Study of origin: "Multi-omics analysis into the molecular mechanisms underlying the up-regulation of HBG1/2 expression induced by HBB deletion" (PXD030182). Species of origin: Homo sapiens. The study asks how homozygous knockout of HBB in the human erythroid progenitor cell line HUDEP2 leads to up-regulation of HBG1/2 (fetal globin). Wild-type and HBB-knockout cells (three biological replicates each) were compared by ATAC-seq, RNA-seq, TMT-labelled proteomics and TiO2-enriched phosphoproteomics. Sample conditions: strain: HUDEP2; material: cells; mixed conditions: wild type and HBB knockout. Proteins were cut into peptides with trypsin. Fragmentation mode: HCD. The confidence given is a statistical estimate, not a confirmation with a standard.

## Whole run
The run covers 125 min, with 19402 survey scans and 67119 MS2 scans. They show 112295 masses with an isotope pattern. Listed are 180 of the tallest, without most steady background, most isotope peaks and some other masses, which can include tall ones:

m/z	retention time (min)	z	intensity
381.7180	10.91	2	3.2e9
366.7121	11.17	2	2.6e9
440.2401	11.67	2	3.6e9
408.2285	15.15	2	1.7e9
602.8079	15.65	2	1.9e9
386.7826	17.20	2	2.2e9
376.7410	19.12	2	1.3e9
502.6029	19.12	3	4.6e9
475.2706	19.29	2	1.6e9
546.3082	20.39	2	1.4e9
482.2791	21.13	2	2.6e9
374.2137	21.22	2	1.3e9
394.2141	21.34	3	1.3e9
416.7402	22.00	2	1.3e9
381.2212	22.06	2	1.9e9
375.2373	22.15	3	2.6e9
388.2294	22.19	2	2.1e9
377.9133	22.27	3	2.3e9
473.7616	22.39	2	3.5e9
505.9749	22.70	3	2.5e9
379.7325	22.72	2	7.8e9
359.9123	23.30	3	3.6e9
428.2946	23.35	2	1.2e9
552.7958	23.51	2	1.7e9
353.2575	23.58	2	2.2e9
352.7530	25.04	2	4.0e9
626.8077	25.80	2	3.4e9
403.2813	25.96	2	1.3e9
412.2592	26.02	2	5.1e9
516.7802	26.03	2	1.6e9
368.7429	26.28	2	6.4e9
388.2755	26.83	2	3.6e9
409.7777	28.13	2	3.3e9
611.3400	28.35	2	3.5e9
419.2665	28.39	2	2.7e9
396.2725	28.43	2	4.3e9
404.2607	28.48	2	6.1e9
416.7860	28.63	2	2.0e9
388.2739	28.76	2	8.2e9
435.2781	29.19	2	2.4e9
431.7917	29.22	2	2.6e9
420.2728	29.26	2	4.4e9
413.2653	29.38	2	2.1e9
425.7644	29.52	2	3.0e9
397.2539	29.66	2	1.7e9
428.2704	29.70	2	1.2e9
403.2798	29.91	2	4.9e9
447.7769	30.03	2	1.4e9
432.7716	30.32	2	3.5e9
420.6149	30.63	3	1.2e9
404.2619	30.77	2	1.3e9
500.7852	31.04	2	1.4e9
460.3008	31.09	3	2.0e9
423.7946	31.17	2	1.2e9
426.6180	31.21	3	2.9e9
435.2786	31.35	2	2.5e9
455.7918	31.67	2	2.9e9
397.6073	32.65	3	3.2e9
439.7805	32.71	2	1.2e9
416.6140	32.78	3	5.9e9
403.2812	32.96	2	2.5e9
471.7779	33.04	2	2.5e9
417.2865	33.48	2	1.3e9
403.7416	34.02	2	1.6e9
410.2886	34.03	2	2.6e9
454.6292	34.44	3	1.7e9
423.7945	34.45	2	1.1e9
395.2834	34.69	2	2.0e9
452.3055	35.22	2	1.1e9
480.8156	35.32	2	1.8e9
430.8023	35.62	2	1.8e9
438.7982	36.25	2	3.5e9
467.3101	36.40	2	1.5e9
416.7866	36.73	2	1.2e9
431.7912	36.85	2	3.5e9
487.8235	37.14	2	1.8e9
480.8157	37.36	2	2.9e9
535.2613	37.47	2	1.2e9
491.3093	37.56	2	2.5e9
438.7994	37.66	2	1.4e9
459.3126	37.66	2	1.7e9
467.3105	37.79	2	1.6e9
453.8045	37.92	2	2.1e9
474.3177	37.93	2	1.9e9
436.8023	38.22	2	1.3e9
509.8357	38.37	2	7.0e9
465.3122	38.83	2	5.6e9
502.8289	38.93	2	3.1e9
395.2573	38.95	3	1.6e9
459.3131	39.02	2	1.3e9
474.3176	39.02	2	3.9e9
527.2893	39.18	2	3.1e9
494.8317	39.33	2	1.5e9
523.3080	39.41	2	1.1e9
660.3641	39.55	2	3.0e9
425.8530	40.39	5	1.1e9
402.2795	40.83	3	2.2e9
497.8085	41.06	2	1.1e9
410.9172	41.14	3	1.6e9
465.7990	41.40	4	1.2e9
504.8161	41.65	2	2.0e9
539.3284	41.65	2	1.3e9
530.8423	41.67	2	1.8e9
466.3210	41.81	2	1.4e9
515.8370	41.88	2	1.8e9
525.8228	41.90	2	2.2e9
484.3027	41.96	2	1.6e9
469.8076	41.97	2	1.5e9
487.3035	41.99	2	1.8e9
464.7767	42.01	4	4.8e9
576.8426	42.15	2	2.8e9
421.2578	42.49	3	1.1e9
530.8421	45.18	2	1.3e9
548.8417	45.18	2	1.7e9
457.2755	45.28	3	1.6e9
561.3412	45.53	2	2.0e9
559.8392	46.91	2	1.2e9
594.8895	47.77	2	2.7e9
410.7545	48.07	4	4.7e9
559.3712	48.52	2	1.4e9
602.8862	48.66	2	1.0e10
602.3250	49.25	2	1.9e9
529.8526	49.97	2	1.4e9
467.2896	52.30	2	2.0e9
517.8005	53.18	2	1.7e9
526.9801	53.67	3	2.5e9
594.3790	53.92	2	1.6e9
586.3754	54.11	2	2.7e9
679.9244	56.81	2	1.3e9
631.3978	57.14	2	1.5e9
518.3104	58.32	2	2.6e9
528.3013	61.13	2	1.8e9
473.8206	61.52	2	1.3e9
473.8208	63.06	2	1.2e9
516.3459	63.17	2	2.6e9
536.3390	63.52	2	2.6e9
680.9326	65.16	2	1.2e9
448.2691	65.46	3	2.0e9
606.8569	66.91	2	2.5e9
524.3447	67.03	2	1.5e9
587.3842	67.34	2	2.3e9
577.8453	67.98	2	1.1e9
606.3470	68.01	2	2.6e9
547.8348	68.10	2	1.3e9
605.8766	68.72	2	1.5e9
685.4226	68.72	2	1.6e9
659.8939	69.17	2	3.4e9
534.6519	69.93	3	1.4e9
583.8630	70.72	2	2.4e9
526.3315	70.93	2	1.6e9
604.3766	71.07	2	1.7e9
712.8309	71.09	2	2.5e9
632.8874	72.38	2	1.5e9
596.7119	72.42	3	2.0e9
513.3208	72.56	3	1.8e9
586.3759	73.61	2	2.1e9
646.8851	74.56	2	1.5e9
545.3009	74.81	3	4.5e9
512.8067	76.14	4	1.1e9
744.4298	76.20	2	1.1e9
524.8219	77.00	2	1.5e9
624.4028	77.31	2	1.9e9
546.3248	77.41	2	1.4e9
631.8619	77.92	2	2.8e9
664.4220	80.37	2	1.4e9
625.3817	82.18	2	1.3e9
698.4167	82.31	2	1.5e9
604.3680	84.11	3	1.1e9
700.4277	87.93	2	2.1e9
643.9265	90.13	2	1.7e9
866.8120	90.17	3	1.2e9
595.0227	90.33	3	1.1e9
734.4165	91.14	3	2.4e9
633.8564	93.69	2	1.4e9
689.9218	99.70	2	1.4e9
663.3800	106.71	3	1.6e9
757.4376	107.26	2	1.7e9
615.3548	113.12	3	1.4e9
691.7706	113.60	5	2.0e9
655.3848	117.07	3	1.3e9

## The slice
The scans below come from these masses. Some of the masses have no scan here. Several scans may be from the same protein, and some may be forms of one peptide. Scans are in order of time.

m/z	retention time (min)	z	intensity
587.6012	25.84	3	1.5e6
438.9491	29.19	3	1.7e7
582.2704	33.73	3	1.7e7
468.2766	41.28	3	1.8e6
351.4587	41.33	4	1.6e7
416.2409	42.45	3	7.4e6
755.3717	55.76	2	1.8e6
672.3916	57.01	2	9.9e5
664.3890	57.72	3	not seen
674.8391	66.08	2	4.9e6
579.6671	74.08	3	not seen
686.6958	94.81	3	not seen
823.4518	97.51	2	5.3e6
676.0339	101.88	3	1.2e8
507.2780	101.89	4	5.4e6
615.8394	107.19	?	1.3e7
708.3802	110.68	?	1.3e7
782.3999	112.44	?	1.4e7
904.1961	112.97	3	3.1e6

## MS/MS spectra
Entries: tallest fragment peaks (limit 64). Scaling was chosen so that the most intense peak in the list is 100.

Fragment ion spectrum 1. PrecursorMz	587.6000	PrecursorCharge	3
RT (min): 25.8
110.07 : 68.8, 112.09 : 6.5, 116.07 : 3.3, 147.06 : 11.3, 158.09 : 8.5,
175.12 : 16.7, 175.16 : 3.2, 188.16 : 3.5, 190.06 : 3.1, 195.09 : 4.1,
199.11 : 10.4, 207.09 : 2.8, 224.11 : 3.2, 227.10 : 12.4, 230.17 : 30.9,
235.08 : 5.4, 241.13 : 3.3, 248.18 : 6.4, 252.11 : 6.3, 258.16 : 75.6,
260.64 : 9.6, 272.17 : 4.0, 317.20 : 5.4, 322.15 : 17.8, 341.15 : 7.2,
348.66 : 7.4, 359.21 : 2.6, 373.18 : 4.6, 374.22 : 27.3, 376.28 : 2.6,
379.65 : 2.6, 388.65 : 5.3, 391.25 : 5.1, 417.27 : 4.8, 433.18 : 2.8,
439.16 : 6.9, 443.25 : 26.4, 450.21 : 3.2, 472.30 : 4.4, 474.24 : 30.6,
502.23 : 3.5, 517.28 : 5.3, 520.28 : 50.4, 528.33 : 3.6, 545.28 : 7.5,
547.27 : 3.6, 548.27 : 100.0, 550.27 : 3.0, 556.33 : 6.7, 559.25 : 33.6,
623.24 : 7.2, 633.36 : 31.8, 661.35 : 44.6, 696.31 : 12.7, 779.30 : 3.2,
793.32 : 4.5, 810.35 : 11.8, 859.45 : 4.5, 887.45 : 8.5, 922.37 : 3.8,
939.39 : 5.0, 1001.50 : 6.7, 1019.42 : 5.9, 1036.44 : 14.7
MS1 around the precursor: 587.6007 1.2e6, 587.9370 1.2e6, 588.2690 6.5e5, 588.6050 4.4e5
Marked peaks:
m/z 175.12: y1+
m/z 322.15: y2+
m/z 623.24: y5+
m/z 317.20: b1+
m/z 374.22: b2+
m/z 548.27: b3+
m/z 661.35: b4+
m/z 887.45: b6+
m/z 1001.50: b7+
m/z 158.09: y1-NH3+
m/z 258.16: y2-CH4SO+
m/z 373.18: y3-CH4SO+
m/z 502.23: y4-CH4SO+
m/z 559.25: y5-CH4SO+
m/z 696.31: y6-CH4SO+
m/z 810.35: y7-CH4SO+
m/z 939.39: y8-CH4SO+
m/z 1036.44: y9-CH4SO+
m/z 520.28: a3+
m/z 633.36: a4+
m/z 859.45: a6+
m/z 195.09: internal-HG
m/z 199.11: internal-PE-CO
m/z 224.11: internal-NH-CO
m/z 227.10: internal-PE
m/z 252.11: internal-NH
m/z 341.15: internal-PEN
m/z 439.16: internal-HGED
m/z 110.07: imm(H)
m/z 112.09: imm(R-NH3)
m/z 230.17: tag ion
ID: [+229.1629]-SGC[+71.0371]IPENHGEDM[+15.9949]R (prob. 90%)
Source protein: Pseudouridylate synthase 1 homolog (PUS1, Q9Y606)

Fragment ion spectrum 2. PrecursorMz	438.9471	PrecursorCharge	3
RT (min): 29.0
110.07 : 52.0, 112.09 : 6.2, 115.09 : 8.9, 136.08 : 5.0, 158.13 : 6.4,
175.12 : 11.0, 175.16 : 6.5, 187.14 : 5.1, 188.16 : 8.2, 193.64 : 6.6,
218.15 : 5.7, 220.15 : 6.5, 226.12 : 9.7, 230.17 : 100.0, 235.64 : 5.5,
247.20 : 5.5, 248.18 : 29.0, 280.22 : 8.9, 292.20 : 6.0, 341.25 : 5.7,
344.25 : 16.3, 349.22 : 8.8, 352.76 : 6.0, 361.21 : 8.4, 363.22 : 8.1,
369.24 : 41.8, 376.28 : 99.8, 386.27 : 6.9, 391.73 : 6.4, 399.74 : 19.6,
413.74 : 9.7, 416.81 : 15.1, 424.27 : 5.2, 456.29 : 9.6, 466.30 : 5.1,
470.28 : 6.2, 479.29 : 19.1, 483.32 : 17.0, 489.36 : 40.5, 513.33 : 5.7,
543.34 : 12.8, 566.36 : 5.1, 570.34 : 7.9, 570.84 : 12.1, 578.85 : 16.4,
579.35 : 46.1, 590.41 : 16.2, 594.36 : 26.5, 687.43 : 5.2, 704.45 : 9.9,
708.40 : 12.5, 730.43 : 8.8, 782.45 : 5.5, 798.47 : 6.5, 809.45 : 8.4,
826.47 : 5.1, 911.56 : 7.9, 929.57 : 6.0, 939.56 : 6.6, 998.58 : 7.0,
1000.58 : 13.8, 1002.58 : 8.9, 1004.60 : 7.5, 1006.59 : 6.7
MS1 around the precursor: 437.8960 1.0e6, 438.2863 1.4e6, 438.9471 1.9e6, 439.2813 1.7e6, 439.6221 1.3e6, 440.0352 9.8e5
Marked peaks:
m/z 376.28: y1+
m/z 489.36: y2+
m/z 590.41: y3+
m/z 704.45: y4+
m/z 929.57: y6+
m/z 386.27: b1+
m/z 193.64: b1++
m/z 483.32: b2+
m/z 363.22: b4++
m/z 826.47: b5+
m/z 413.74: b5++
m/z 939.56: b6+
m/z 470.28: b6++
m/z 687.43: y4-NH3+
m/z 466.30: b2-NH3+
m/z 594.36: b3-NH3+
m/z 708.40: b4-NH3+
m/z 809.45: b5-NH3+
m/z 798.47: a5+
m/z 911.56: a6+
m/z 112.09: imm(R-NH3)
m/z 230.17: tag ion
ID: [+229.1629]-RPQNTLK[+229.1629] (prob. 99%)
Source protein: Diacylglycerol kinase zeta (DGKZ, Q13574)

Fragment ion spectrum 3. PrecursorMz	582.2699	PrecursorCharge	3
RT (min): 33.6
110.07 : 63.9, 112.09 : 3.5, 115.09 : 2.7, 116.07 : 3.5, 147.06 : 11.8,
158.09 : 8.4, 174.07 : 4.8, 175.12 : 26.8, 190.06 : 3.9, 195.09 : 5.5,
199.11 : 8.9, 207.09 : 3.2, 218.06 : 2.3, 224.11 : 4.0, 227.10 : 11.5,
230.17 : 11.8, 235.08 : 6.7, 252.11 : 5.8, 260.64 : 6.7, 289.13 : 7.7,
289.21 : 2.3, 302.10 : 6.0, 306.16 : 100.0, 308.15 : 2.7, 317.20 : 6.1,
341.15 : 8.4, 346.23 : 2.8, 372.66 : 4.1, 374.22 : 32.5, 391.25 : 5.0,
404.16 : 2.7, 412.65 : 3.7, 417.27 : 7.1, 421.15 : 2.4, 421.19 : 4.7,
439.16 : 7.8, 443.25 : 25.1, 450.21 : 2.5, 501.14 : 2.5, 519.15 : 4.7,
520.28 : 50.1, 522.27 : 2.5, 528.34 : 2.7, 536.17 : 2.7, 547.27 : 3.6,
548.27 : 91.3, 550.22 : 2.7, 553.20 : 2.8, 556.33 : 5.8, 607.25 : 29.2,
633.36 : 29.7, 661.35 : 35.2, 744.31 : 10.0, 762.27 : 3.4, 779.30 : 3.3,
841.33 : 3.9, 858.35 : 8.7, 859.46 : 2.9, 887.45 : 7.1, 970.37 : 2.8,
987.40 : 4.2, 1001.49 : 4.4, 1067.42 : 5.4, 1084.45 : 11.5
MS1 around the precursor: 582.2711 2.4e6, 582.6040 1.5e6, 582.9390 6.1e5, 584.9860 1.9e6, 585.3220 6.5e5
Compared with scan 1, this peptide measures about 15.99 Da lighter. Recurring here: scan 1's b1+, b2+, b3+, b4+, b6+, b7+ and y1+. Shifted by that mass: that scan's y2+ to 306.16, y5+ to 607.25.
Marked peaks:
m/z 175.12: y1+
m/z 306.16: y2+
m/z 421.19: y3+
m/z 550.22: y4+
m/z 607.25: y5+
m/z 744.31: y6+
m/z 372.66: y6++
m/z 858.35: y7+
m/z 987.40: y8+
m/z 1084.45: y9+
m/z 317.20: b1+
m/z 374.22: b2+
m/z 548.27: b3+
m/z 661.35: b4+
m/z 887.45: b6+
m/z 1001.49: b7+
m/z 158.09: y1-NH3+
m/z 289.13: y2-NH3+
m/z 404.16: y3-NH3+
m/z 841.33: y7-NH3+
m/z 970.37: y8-NH3+
m/z 1067.42: y9-NH3+
m/z 289.21: a1+
m/z 346.23: a2+
m/z 520.28: a3+
m/z 633.36: a4+
m/z 859.46: a6+
m/z 195.09: internal-HG
m/z 199.11: internal-PE-CO
m/z 224.11: internal-NH-CO
m/z 227.10: internal-PE
m/z 252.11: internal-NH
m/z 302.10: internal-GED
m/z 341.15: internal-PEN
m/z 439.16: internal-HGED
m/z 110.07: imm(H)
m/z 112.09: imm(R-NH3)
m/z 230.17: tag ion
ID: [+229.1629]-SGC[+71.0371]IPENHGEDMR (prob. 90%)
Source protein: Pseudouridylate synthase 1 homolog (PUS1, Q9Y606)

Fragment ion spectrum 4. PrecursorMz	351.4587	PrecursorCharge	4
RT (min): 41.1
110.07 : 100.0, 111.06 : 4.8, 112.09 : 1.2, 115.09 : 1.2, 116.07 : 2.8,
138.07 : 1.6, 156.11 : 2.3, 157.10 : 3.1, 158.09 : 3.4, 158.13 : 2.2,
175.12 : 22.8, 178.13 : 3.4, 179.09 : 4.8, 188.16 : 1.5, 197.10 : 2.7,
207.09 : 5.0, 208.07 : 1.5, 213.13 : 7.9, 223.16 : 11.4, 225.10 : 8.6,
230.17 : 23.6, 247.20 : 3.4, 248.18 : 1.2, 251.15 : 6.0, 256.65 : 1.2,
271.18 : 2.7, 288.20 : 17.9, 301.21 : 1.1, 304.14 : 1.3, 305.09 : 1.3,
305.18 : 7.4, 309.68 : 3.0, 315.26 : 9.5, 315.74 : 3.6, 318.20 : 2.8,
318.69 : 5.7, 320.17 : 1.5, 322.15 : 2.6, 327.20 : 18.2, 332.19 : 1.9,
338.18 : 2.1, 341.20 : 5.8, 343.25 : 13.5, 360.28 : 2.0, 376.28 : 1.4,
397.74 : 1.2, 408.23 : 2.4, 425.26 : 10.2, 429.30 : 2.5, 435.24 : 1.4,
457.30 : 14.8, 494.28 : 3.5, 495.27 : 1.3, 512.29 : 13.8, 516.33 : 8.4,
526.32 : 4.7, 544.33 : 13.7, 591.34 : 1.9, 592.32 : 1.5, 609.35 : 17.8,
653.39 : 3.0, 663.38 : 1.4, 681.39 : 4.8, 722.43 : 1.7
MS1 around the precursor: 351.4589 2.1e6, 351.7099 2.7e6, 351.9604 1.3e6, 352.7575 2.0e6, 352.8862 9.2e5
Marked peaks:
m/z 175.12: y1+
m/z 288.20: y2+
m/z 425.26: y3+
m/z 213.13: y3++
m/z 512.29: y4+
m/z 256.65: y4++
m/z 609.35: y5+
m/z 305.18: y5++
m/z 722.43: y6+
m/z 343.25: b1+
m/z 457.30: b2+
m/z 544.33: b3+
m/z 681.39: b4+
m/z 341.20: b4++
m/z 397.74: b5++
m/z 158.09: y1-NH3+
m/z 271.18: y2-NH3+
m/z 408.23: y3-NH3+
m/z 494.28: y4-H2O+
m/z 495.27: y4-NH3+
m/z 591.34: y5-H2O+
m/z 592.32: y5-NH3+
m/z 526.32: b3-H2O+
m/z 663.38: b4-H2O+
m/z 332.19: b4-H2O++
m/z 315.26: a1+
m/z 429.30: a2+
m/z 516.33: a3+
m/z 653.39: a4+
m/z 197.10: internal-SH-CO
m/z 207.09: internal-SH-H2O
m/z 223.16: internal-HL-CO
m/z 225.10: internal-SH
m/z 251.15: internal-HL
m/z 304.14: internal-PSH-H2O
m/z 320.17: internal-SHL-H2O
m/z 322.15: internal-PSH
m/z 338.18: internal-SHL
m/z 435.24: internal-SHLP
m/z 110.07: imm(H)
m/z 112.09: imm(R-NH3)
m/z 230.17: tag ion
ID: [+229.1629]-INSHLPSHIR (prob. 99%)
Source protein: Pseudouridylate synthase 1 homolog (PUS1, Q9Y606)

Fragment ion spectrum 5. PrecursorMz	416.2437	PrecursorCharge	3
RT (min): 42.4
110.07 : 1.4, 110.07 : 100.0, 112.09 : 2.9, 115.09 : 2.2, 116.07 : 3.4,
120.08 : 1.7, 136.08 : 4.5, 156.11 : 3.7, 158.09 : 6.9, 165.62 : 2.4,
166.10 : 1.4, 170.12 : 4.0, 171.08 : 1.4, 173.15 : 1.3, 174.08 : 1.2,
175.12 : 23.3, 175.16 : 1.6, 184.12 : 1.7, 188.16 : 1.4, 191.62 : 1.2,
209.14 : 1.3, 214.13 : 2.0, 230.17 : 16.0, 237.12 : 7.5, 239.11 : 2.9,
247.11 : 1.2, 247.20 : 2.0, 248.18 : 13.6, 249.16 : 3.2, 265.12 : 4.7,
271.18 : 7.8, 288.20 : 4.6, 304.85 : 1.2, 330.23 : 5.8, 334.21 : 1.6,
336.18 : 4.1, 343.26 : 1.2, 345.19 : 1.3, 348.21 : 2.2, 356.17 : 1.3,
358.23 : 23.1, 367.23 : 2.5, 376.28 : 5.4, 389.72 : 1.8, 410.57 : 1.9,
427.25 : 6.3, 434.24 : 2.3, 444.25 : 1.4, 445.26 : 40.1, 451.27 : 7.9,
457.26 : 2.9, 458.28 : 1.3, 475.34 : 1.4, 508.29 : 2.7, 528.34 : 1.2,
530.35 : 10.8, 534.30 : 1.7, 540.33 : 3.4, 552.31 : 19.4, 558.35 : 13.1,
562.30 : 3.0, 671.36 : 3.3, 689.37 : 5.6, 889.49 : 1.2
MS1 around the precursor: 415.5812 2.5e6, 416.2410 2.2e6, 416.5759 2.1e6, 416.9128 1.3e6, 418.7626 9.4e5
Marked peaks:
m/z 175.12: y1+
m/z 288.20: y2+
m/z 451.27: y3+
m/z 552.31: y4+
m/z 689.37: y5+
m/z 345.19: y5++
m/z 889.49: y7+
m/z 358.23: b1+
m/z 445.26: b2+
m/z 558.35: b3+
m/z 348.21: b4++
m/z 158.09: y1-NH3+
m/z 271.18: y2-NH3+
m/z 434.24: y3-NH3+
m/z 534.30: y4-H2O+
m/z 671.36: y5-H2O+
m/z 336.18: y5-H2O++
m/z 427.25: b2-H2O+
m/z 540.33: b3-H2O+
m/z 389.72: b5-H2O++
m/z 330.23: a1+
m/z 530.35: a3+
m/z 237.12: internal-TY-CO
m/z 239.11: internal-HT
m/z 247.11: internal-TY-H2O
m/z 265.12: internal-TY
m/z 110.07: imm(H)
m/z 112.09: imm(R-NH3)
m/z 136.08: imm(Y)
m/z 230.17: tag ion
ID: [+229.1629]-QSLHTYLR (prob. 99%)
Source protein: Nucleolar protein 56 (NOP56, O00567)

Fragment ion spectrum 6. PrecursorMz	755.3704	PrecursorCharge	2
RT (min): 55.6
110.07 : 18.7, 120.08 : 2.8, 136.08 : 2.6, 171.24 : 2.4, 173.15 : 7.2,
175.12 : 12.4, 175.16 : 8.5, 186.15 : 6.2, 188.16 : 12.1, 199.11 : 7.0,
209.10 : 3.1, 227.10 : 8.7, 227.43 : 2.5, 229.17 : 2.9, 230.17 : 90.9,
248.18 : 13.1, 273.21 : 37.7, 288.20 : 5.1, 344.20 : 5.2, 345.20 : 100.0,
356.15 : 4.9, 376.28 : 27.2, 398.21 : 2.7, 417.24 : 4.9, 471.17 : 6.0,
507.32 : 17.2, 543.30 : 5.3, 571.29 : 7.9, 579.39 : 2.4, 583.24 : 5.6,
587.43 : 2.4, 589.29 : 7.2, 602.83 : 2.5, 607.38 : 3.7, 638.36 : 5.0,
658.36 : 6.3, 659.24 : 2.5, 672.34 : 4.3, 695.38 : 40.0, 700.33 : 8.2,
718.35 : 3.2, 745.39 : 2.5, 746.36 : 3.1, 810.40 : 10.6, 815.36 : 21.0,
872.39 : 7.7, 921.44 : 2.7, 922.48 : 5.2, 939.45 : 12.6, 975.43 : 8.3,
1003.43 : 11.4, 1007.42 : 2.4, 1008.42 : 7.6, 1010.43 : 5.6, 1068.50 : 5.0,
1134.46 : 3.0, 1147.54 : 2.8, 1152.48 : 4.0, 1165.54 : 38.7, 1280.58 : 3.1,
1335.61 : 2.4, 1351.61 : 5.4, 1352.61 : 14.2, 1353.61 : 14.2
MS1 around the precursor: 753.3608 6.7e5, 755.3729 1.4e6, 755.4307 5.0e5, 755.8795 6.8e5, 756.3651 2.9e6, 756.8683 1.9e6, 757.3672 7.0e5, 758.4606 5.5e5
Marked peaks:
m/z 376.28: y1+
m/z 507.32: y2+
m/z 638.36: y3+
m/z 695.38: y4+
m/z 810.40: y5+
m/z 939.45: y6+
m/z 1068.50: y7+
m/z 1165.54: y8+
m/z 345.20: b1+
m/z 571.29: b3+
m/z 700.33: b4+
m/z 815.36: b5+
m/z 872.39: b6+
m/z 1003.43: b7+
m/z 1134.46: b8+
m/z 921.44: y6-H2O+
m/z 1147.54: y8-H2O+
m/z 543.30: a3+
m/z 672.34: a4+
m/z 975.43: a7+
m/z 746.36: precursor-H2O++
m/z 199.11: internal-PE-CO
m/z 227.10: internal-PE
m/z 356.15: internal-PEE
m/z 471.17: internal-PEED
m/z 230.17: tag ion
ID: [+229.1629]-DPEEDGMMK[+229.1629] (prob. 99%)
Source protein: Cohesin subunit SA-2 (STAG2, Q8N3U4)

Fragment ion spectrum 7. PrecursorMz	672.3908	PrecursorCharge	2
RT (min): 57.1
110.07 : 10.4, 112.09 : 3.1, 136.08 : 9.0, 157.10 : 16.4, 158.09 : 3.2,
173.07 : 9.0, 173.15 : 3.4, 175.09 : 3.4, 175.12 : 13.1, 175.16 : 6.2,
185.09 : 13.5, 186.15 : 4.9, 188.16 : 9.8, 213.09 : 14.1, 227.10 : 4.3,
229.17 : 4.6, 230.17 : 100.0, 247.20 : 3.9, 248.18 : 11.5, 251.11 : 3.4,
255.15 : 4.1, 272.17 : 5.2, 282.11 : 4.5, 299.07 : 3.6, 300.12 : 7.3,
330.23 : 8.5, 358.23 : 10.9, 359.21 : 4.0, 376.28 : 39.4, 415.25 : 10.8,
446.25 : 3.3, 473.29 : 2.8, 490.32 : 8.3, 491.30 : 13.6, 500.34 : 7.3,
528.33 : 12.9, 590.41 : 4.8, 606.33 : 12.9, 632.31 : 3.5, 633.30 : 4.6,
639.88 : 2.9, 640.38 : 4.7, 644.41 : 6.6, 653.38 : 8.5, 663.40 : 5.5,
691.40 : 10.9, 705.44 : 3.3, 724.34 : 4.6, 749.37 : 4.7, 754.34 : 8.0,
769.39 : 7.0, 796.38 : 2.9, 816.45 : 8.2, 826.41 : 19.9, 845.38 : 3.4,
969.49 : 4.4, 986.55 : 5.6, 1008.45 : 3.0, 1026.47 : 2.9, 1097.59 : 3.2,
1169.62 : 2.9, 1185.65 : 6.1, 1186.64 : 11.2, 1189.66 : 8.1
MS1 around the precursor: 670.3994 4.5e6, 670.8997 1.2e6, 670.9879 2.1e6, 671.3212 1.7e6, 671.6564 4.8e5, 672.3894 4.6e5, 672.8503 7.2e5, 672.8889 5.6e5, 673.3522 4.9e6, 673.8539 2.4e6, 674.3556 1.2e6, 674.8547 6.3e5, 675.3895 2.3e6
Marked peaks:
m/z 376.28: y1+
m/z 490.32: y2+
m/z 653.38: y3+
m/z 816.45: y4+
m/z 986.55: y6+
m/z 358.23: b1+
m/z 415.25: b2+
m/z 528.33: b3+
m/z 691.40: b4+
m/z 473.29: y2-NH3+
m/z 330.23: a1+
m/z 500.34: a3+
m/z 136.08: imm(Y)
m/z 230.17: tag ion
ID: [+229.1629]-QGLYYNK[+229.1629] (prob. 99%)
Source protein: Cohesin subunit SA-2 (STAG2, Q8N3U4)

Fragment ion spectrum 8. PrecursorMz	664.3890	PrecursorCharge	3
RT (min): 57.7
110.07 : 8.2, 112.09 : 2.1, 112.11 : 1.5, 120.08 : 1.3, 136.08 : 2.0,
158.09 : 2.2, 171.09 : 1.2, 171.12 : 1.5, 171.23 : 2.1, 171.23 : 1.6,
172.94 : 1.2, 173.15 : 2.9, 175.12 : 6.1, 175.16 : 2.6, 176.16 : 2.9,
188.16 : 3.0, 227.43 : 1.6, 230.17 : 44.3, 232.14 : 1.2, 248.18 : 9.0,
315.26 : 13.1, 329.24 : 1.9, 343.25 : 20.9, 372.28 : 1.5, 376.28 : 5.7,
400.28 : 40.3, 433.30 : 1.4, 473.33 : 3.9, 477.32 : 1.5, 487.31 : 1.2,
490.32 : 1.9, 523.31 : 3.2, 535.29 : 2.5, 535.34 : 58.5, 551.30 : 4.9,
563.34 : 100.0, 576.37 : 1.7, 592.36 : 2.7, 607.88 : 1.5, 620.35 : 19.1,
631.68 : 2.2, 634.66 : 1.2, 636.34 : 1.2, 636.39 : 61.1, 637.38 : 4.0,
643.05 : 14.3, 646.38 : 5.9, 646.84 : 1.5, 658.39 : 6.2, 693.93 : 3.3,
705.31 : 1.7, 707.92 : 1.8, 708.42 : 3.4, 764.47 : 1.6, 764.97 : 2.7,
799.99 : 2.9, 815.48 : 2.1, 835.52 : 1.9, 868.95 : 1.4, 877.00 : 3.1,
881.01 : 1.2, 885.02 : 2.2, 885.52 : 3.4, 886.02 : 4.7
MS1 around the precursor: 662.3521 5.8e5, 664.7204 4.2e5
Marked peaks: -
ID: no reliable match

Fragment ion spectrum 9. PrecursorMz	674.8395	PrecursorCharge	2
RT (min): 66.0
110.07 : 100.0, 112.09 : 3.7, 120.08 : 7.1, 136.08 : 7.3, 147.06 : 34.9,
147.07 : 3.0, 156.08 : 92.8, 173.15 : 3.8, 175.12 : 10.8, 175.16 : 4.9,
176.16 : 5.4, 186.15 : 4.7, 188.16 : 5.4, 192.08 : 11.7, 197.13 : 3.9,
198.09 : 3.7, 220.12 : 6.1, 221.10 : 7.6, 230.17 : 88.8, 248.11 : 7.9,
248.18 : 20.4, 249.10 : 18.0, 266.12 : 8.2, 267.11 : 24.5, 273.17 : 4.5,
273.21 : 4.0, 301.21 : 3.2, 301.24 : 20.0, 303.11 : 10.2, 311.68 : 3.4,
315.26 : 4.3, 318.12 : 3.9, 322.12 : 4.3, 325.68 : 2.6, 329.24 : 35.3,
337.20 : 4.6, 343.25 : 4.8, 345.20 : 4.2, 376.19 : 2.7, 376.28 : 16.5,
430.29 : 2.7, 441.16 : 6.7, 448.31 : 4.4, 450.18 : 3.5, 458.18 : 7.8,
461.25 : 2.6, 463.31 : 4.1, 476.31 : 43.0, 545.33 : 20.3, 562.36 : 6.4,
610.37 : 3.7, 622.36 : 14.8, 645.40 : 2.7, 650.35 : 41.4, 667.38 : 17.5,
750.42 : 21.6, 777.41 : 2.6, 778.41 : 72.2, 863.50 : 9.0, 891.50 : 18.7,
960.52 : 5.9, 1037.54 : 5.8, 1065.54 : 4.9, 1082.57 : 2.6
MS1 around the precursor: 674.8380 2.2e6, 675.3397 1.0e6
Marked peaks:
m/z 156.08: y1+
m/z 458.18: y3+
m/z 329.24: b1+
m/z 476.31: b2+
m/z 650.35: b3+
m/z 778.41: b4+
m/z 891.50: b5+
m/z 1065.54: b6+
m/z 266.12: y2-H2O+
m/z 267.11: y2-NH3+
m/z 441.16: y3-NH3+
m/z 301.24: a1+
m/z 448.31: a2+
m/z 622.36: a3+
m/z 750.42: a4+
m/z 863.50: a5+
m/z 1037.54: a6+
m/z 303.11: internal-C[+71.0371]Q
m/z 322.12: internal-FC[+71.0371]
m/z 450.18: internal-FC[+71.0371]Q
m/z 110.07: imm(H)
m/z 120.08: imm(F)
m/z 230.17: tag ion
ID: [+229.1629]-VFC[+71.0371]QIC[+71.0371]QH (prob. 90%)
Source protein: Cohesin subunit SA-2 (STAG2, Q8N3U4)

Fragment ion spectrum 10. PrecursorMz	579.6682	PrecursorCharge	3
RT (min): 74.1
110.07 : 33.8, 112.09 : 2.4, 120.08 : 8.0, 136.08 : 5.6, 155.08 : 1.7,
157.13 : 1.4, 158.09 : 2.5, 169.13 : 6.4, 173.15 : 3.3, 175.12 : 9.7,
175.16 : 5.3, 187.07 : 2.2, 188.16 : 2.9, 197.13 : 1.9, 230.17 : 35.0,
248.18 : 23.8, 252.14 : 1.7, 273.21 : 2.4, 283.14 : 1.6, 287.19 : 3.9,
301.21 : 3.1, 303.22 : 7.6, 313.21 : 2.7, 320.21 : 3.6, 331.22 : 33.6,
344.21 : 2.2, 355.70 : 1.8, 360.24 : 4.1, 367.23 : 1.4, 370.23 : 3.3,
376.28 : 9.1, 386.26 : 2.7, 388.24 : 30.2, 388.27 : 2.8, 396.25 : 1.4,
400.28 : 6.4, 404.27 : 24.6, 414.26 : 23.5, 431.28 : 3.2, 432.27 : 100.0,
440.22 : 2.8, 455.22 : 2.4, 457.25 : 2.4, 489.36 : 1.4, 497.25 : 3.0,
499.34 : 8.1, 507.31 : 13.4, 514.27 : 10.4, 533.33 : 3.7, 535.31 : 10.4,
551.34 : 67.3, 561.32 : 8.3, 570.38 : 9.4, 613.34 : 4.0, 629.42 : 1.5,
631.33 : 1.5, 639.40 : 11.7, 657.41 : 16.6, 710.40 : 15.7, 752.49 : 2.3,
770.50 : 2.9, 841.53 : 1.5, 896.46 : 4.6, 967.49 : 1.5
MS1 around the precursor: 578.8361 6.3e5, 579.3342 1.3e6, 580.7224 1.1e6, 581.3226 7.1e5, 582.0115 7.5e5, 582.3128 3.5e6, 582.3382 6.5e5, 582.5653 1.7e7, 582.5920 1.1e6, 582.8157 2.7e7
Marked peaks:
m/z 175.12: y1+
m/z 457.25: y4+
m/z 514.27: y5+
m/z 613.34: y6+
m/z 710.40: y7+
m/z 355.70: y7++
m/z 896.46: y9+
m/z 967.49: y10+
m/z 301.21: b1+
m/z 400.28: b2+
m/z 499.34: b3+
m/z 570.38: b4+
m/z 657.41: b5+
m/z 770.50: b6+
m/z 841.53: b7+
m/z 158.09: y1-NH3+
m/z 440.22: y4-NH3+
m/z 497.25: y5-NH3+
m/z 639.40: b5-H2O+
m/z 752.49: b6-H2O+
m/z 273.21: a1+
m/z 629.42: a5+
m/z 112.09: imm(R-NH3)
m/z 230.17: tag ion
ID: [+229.1629]-AVVASLAGEPVGPGQR (prob. 99%)
Source protein: Arrestin domain-containing protein 2 (ARRDC2, Q8TBH0)

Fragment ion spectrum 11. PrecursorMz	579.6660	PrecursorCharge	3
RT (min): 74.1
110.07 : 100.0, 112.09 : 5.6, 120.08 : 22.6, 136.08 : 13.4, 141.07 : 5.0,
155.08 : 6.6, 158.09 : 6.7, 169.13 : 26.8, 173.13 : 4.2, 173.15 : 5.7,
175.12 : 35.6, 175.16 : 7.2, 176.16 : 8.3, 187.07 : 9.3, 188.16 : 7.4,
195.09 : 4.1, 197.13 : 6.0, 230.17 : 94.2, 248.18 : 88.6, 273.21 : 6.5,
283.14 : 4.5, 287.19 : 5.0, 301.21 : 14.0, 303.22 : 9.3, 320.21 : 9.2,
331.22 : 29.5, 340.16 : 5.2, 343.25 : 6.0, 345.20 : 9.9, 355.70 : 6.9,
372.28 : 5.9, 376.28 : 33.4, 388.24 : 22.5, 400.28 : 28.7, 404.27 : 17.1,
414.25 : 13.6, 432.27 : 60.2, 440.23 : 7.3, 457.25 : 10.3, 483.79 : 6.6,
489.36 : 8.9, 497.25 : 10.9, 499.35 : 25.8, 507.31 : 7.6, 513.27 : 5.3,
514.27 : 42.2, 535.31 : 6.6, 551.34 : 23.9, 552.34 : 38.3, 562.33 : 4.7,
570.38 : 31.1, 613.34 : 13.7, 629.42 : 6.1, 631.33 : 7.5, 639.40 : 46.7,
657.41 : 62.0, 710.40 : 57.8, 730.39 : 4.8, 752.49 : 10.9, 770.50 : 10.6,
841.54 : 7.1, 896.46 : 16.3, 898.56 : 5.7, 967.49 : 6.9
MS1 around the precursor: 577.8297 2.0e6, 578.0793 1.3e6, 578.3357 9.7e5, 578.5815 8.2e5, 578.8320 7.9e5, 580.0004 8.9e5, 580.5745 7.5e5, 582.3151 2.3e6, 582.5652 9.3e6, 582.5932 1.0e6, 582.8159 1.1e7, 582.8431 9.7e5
Same precursor as scan 10 and at about the same time. Recurring here: scan 10's y1+, y4+, y5+, y6+, y7+, y7++, y9+ and y10+.
Marked peaks:
m/z 175.12: y1+
m/z 457.25: y4+
m/z 514.27: y5+
m/z 613.34: y6+
m/z 710.40: y7+
m/z 355.70: y7++
m/z 896.46: y9+
m/z 967.49: y10+
m/z 301.21: b1+
m/z 400.28: b2+
m/z 499.35: b3+
m/z 570.38: b4+
m/z 657.41: b5+
m/z 770.50: b6+
m/z 841.54: b7+
m/z 898.56: b8+
m/z 158.09: y1-NH3+
m/z 440.23: y4-NH3+
m/z 497.25: y5-NH3+
m/z 639.40: b5-H2O+
m/z 752.49: b6-H2O+
m/z 273.21: a1+
m/z 372.28: a2+
m/z 629.42: a5+
m/z 283.14: internal-PGQ
m/z 340.16: internal-GPGQ
m/z 112.09: imm(R-NH3)
m/z 230.17: tag ion
ID: [+229.1629]-AVVASLAGEPVGPGQR (prob. 99%)
Source protein: Arrestin domain-containing protein 2 (ARRDC2, Q8TBH0)

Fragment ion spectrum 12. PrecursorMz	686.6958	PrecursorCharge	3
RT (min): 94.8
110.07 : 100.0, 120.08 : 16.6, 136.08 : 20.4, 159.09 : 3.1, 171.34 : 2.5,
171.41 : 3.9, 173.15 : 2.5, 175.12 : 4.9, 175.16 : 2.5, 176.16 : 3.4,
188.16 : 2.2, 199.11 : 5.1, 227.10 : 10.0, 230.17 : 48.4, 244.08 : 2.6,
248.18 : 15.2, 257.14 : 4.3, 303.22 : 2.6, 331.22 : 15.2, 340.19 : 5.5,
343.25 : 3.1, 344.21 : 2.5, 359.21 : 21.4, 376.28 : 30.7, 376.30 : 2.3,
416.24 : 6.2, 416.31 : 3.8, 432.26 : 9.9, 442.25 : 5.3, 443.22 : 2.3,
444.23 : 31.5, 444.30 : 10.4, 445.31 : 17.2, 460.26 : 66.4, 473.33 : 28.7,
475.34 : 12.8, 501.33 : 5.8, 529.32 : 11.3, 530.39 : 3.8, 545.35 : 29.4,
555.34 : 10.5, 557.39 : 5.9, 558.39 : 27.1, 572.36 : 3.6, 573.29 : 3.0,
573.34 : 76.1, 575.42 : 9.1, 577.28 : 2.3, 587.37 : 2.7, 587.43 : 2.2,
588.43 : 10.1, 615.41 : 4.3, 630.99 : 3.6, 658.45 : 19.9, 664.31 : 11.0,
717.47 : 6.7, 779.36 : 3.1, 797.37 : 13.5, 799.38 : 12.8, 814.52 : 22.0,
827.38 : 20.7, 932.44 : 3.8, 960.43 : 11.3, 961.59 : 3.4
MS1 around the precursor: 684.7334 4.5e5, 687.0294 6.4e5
Marked peaks:
m/z 376.28: y1+
m/z 475.34: y2+
m/z 588.43: y3+
m/z 717.47: y4+
m/z 814.52: y5+
m/z 961.59: y6+
m/z 359.21: b1+
m/z 577.28: b2+
m/z 797.37: b4+
m/z 960.43: b5+
m/z 779.36: b4-H2O+
m/z 331.22: a1+
m/z 932.44: a5+
m/z 340.19: internal-PEL
m/z 110.07: imm(H)
m/z 120.08: imm(F)
m/z 136.08: imm(Y)
m/z 159.09: imm(W)
m/z 230.17: tag ion
ID: [+229.1629]-EW[+31.9898]YGYHFPELVK[+229.1629] (prob. 90%)
Source protein: Nucleolar protein 56 (NOP56, O00567)

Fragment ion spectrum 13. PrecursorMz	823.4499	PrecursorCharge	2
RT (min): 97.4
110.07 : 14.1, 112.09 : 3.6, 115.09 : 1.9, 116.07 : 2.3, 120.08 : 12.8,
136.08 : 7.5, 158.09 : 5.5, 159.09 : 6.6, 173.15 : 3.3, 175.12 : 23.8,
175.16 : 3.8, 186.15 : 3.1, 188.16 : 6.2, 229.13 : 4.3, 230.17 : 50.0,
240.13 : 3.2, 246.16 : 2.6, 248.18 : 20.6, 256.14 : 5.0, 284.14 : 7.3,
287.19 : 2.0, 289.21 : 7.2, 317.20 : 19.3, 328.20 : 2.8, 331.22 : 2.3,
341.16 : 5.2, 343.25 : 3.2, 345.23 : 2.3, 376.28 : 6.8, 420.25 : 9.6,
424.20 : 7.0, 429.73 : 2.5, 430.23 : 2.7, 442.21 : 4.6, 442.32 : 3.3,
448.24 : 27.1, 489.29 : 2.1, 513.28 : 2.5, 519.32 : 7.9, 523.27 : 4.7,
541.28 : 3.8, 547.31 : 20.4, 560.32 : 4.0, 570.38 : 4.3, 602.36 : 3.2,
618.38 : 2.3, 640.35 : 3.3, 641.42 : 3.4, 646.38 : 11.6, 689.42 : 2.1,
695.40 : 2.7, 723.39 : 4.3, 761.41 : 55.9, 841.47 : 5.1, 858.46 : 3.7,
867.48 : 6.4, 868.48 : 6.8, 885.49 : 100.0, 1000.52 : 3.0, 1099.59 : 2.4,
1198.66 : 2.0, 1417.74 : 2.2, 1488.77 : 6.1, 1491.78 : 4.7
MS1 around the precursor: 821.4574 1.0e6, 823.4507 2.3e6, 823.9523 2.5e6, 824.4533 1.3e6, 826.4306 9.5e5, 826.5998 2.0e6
Marked peaks:
m/z 175.12: y1+
m/z 246.16: y2+
m/z 345.23: y3+
m/z 602.36: y6+
m/z 885.49: y8+
m/z 1000.52: y9+
m/z 1099.59: y10+
m/z 1198.66: y11+
m/z 317.20: b1+
m/z 448.24: b2+
m/z 547.31: b3+
m/z 646.38: b4+
m/z 761.41: b5+
m/z 858.46: b6+
m/z 158.09: y1-NH3+
m/z 229.13: y2-NH3+
m/z 328.20: y3-NH3+
m/z 867.48: y8-H2O+
m/z 868.48: y8-NH3+
m/z 430.23: b2-H2O+
m/z 289.21: a1+
m/z 420.25: a2+
m/z 519.32: a3+
m/z 618.38: a4+
m/z 256.14: internal-PW-CO
m/z 284.14: internal-PW
m/z 341.16: internal-PWG
m/z 442.21: internal-PWGT
m/z 541.28: internal-PWGTV
m/z 640.35: internal-PWGTVV
m/z 112.09: imm(R-NH3)
m/z 159.09: imm(W)
m/z 230.17: tag ion
ID: [+229.1629]-SMVVDPWGTVVAR (prob. 99%)
Source protein: Deaminated glutathione amidase (NIT1, Q86X76)

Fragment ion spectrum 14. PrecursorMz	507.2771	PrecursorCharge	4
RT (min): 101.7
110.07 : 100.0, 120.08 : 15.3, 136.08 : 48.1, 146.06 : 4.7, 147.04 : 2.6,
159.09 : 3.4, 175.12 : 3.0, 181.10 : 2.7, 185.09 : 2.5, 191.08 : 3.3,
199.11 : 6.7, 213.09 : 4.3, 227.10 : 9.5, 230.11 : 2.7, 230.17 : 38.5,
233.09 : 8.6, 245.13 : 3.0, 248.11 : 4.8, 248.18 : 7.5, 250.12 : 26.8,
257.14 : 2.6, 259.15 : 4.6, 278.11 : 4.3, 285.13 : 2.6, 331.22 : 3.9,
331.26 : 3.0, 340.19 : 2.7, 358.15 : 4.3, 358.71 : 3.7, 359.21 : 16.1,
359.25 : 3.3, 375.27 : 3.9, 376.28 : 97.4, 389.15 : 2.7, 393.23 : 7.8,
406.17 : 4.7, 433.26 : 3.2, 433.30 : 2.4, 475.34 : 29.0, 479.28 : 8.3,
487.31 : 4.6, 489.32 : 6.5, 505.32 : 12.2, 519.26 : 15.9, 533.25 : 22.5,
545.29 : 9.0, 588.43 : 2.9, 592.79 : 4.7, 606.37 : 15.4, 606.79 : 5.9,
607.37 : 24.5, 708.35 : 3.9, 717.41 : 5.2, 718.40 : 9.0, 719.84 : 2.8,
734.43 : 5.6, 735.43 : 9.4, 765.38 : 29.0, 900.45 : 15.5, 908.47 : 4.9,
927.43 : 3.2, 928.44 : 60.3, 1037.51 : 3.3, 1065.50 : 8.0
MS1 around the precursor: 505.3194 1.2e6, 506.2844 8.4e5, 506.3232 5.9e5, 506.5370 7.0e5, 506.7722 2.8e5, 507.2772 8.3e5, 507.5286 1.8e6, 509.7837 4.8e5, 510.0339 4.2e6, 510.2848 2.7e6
Compared with scan 12, this peptide measures about 31.99 Da lighter. The peaks in common include that scan's b1+, y1+, y2+ and y3+. Moved by the same mass: scan 12's b2+ to 545.29, b4+ to 765.38, b5+ to 928.44.
Marked peaks:
m/z 376.28: y1+
m/z 475.34: y2+
m/z 588.43: y3+
m/z 359.21: b1+
m/z 545.29: b2+
m/z 708.35: b3+
m/z 765.38: b4+
m/z 928.44: b5+
m/z 1065.50: b6+
m/z 533.25: b6++
m/z 606.79: b7++
m/z 719.84: b9++
m/z 359.25: y1-NH3+
m/z 331.22: a1+
m/z 900.45: a5+
m/z 1037.51: a6+
m/z 199.11: internal-PE-CO
m/z 227.10: internal-PE
m/z 245.13: internal-FP
m/z 257.14: internal-HF-CO
m/z 285.13: internal-HF
m/z 340.19: internal-PEL
m/z 358.15: internal-GYH
m/z 110.07: imm(H)
m/z 120.08: imm(F)
m/z 136.08: imm(Y)
m/z 159.09: imm(W)
m/z 230.17: tag ion
ID: [+229.1629]-EWYGYHFPELVK[+229.1629] (prob. 99%)
Source protein: Nucleolar protein 56 (NOP56, O00567)

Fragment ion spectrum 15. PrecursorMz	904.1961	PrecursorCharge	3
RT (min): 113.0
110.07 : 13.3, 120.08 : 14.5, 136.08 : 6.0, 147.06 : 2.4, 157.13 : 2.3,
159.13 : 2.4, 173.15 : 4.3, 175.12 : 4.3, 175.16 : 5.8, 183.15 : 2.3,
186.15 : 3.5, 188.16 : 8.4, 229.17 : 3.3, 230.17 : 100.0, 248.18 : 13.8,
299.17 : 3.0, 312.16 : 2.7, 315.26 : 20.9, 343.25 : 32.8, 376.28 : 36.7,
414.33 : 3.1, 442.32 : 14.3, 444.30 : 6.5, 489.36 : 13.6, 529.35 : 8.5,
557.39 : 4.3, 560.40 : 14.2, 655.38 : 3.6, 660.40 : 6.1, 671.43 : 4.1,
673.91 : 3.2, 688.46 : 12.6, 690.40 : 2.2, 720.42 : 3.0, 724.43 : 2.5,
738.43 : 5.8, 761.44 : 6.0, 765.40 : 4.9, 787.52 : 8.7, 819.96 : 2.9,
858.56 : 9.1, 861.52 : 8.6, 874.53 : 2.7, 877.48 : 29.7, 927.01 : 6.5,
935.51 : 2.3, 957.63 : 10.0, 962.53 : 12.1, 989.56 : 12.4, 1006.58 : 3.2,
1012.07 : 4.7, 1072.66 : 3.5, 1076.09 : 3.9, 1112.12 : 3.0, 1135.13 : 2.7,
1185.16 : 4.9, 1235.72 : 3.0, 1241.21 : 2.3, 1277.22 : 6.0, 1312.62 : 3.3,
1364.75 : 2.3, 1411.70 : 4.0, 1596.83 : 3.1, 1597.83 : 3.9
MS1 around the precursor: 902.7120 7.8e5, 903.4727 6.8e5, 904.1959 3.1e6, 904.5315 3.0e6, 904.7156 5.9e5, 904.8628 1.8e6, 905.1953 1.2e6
Marked peaks:
m/z 376.28: y1+
m/z 489.36: y2+
m/z 560.40: y3+
m/z 688.46: y4+
m/z 787.52: y5+
m/z 858.56: y6+
m/z 957.63: y7+
m/z 1072.66: y8+
m/z 1235.72: y9+
m/z 1364.75: y10+
m/z 861.52: y11++
m/z 1135.13: y16++
m/z 343.25: b1+
m/z 442.32: b2+
m/z 529.35: b3+
m/z 660.40: b4+
m/z 761.44: b5+
m/z 874.53: b6+
m/z 989.56: b7+
m/z 673.91: b8++
m/z 738.43: b9++
m/z 819.96: b10++
m/z 877.48: b11++
m/z 927.01: b12++
m/z 962.53: b13++
m/z 1012.07: b14++
m/z 1076.09: b15++
m/z 671.43: y4-NH3+
m/z 315.26: a1+
m/z 414.33: a2+
m/z 299.17: internal-AVQ
m/z 765.40: internal-DK[+229.1629]EY
m/z 136.08: imm(Y)
m/z 230.17: tag ion
ID: [+229.1629]-IVSMTLDK[+229.1629]EYDVAVQAIK[+229.1629] (prob. 99%)
Source protein: Cohesin subunit SA-2 (STAG2, Q8N3U4)

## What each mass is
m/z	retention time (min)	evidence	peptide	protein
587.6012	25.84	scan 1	[+229.1629]-SGC[+71.0371]IPENHGEDM[+15.9949]R	PUS1
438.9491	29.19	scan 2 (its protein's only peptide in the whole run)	[+229.1629]-RPQNTLK[+229.1629]	DGKZ (rests on one peptide)
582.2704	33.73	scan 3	[+229.1629]-SGC[+71.0371]IPENHGEDMR	PUS1
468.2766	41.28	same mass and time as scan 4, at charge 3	[+229.1629]-INSHLPSHIR	PUS1
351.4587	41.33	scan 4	[+229.1629]-INSHLPSHIR	PUS1
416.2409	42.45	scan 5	[+229.1629]-QSLHTYLR	NOP56
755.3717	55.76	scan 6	[+229.1629]-DPEEDGMMK[+229.1629]	STAG2
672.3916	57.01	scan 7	[+229.1629]-QGLYYNK[+229.1629]	STAG2
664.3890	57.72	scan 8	unknown	-
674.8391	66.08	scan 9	[+229.1629]-VFC[+71.0371]QIC[+71.0371]QH	STAG2
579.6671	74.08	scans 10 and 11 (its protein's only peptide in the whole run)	[+229.1629]-AVVASLAGEPVGPGQR	ARRDC2 (rests on one peptide)
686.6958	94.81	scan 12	[+229.1629]-EW[+31.9898]YGYHFPELVK[+229.1629]	NOP56
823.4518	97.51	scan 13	[+229.1629]-SMVVDPWGTVVAR	NIT1
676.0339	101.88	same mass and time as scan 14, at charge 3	[+229.1629]-EWYGYHFPELVK[+229.1629]	NOP56
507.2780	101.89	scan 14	[+229.1629]-EWYGYHFPELVK[+229.1629]	NOP56
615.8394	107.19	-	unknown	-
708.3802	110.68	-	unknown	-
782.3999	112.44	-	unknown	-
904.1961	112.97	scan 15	[+229.1629]-IVSMTLDK[+229.1629]EYDVAVQAIK[+229.1629]	STAG2

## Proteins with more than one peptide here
- Scans 1, 3 and 4: 2 peptides of Pseudouridylate synthase 1 homolog (PUS1, Q9Y606). These scans cover residues 123-135 and 170-179 of its 427 residues.
- Scans 5, 12 and 14: 2 peptides of Nucleolar protein 56 (NOP56, O00567). These scans cover residues 191-202 and 279-286 of its 594 residues.
- Scans 6, 7, 9 and 15: 4 peptides of Cohesin subunit SA-2 (STAG2, Q8N3U4). These scans cover residues 352-358, 375-392, 441-449 and 767-774 of its 1231 residues.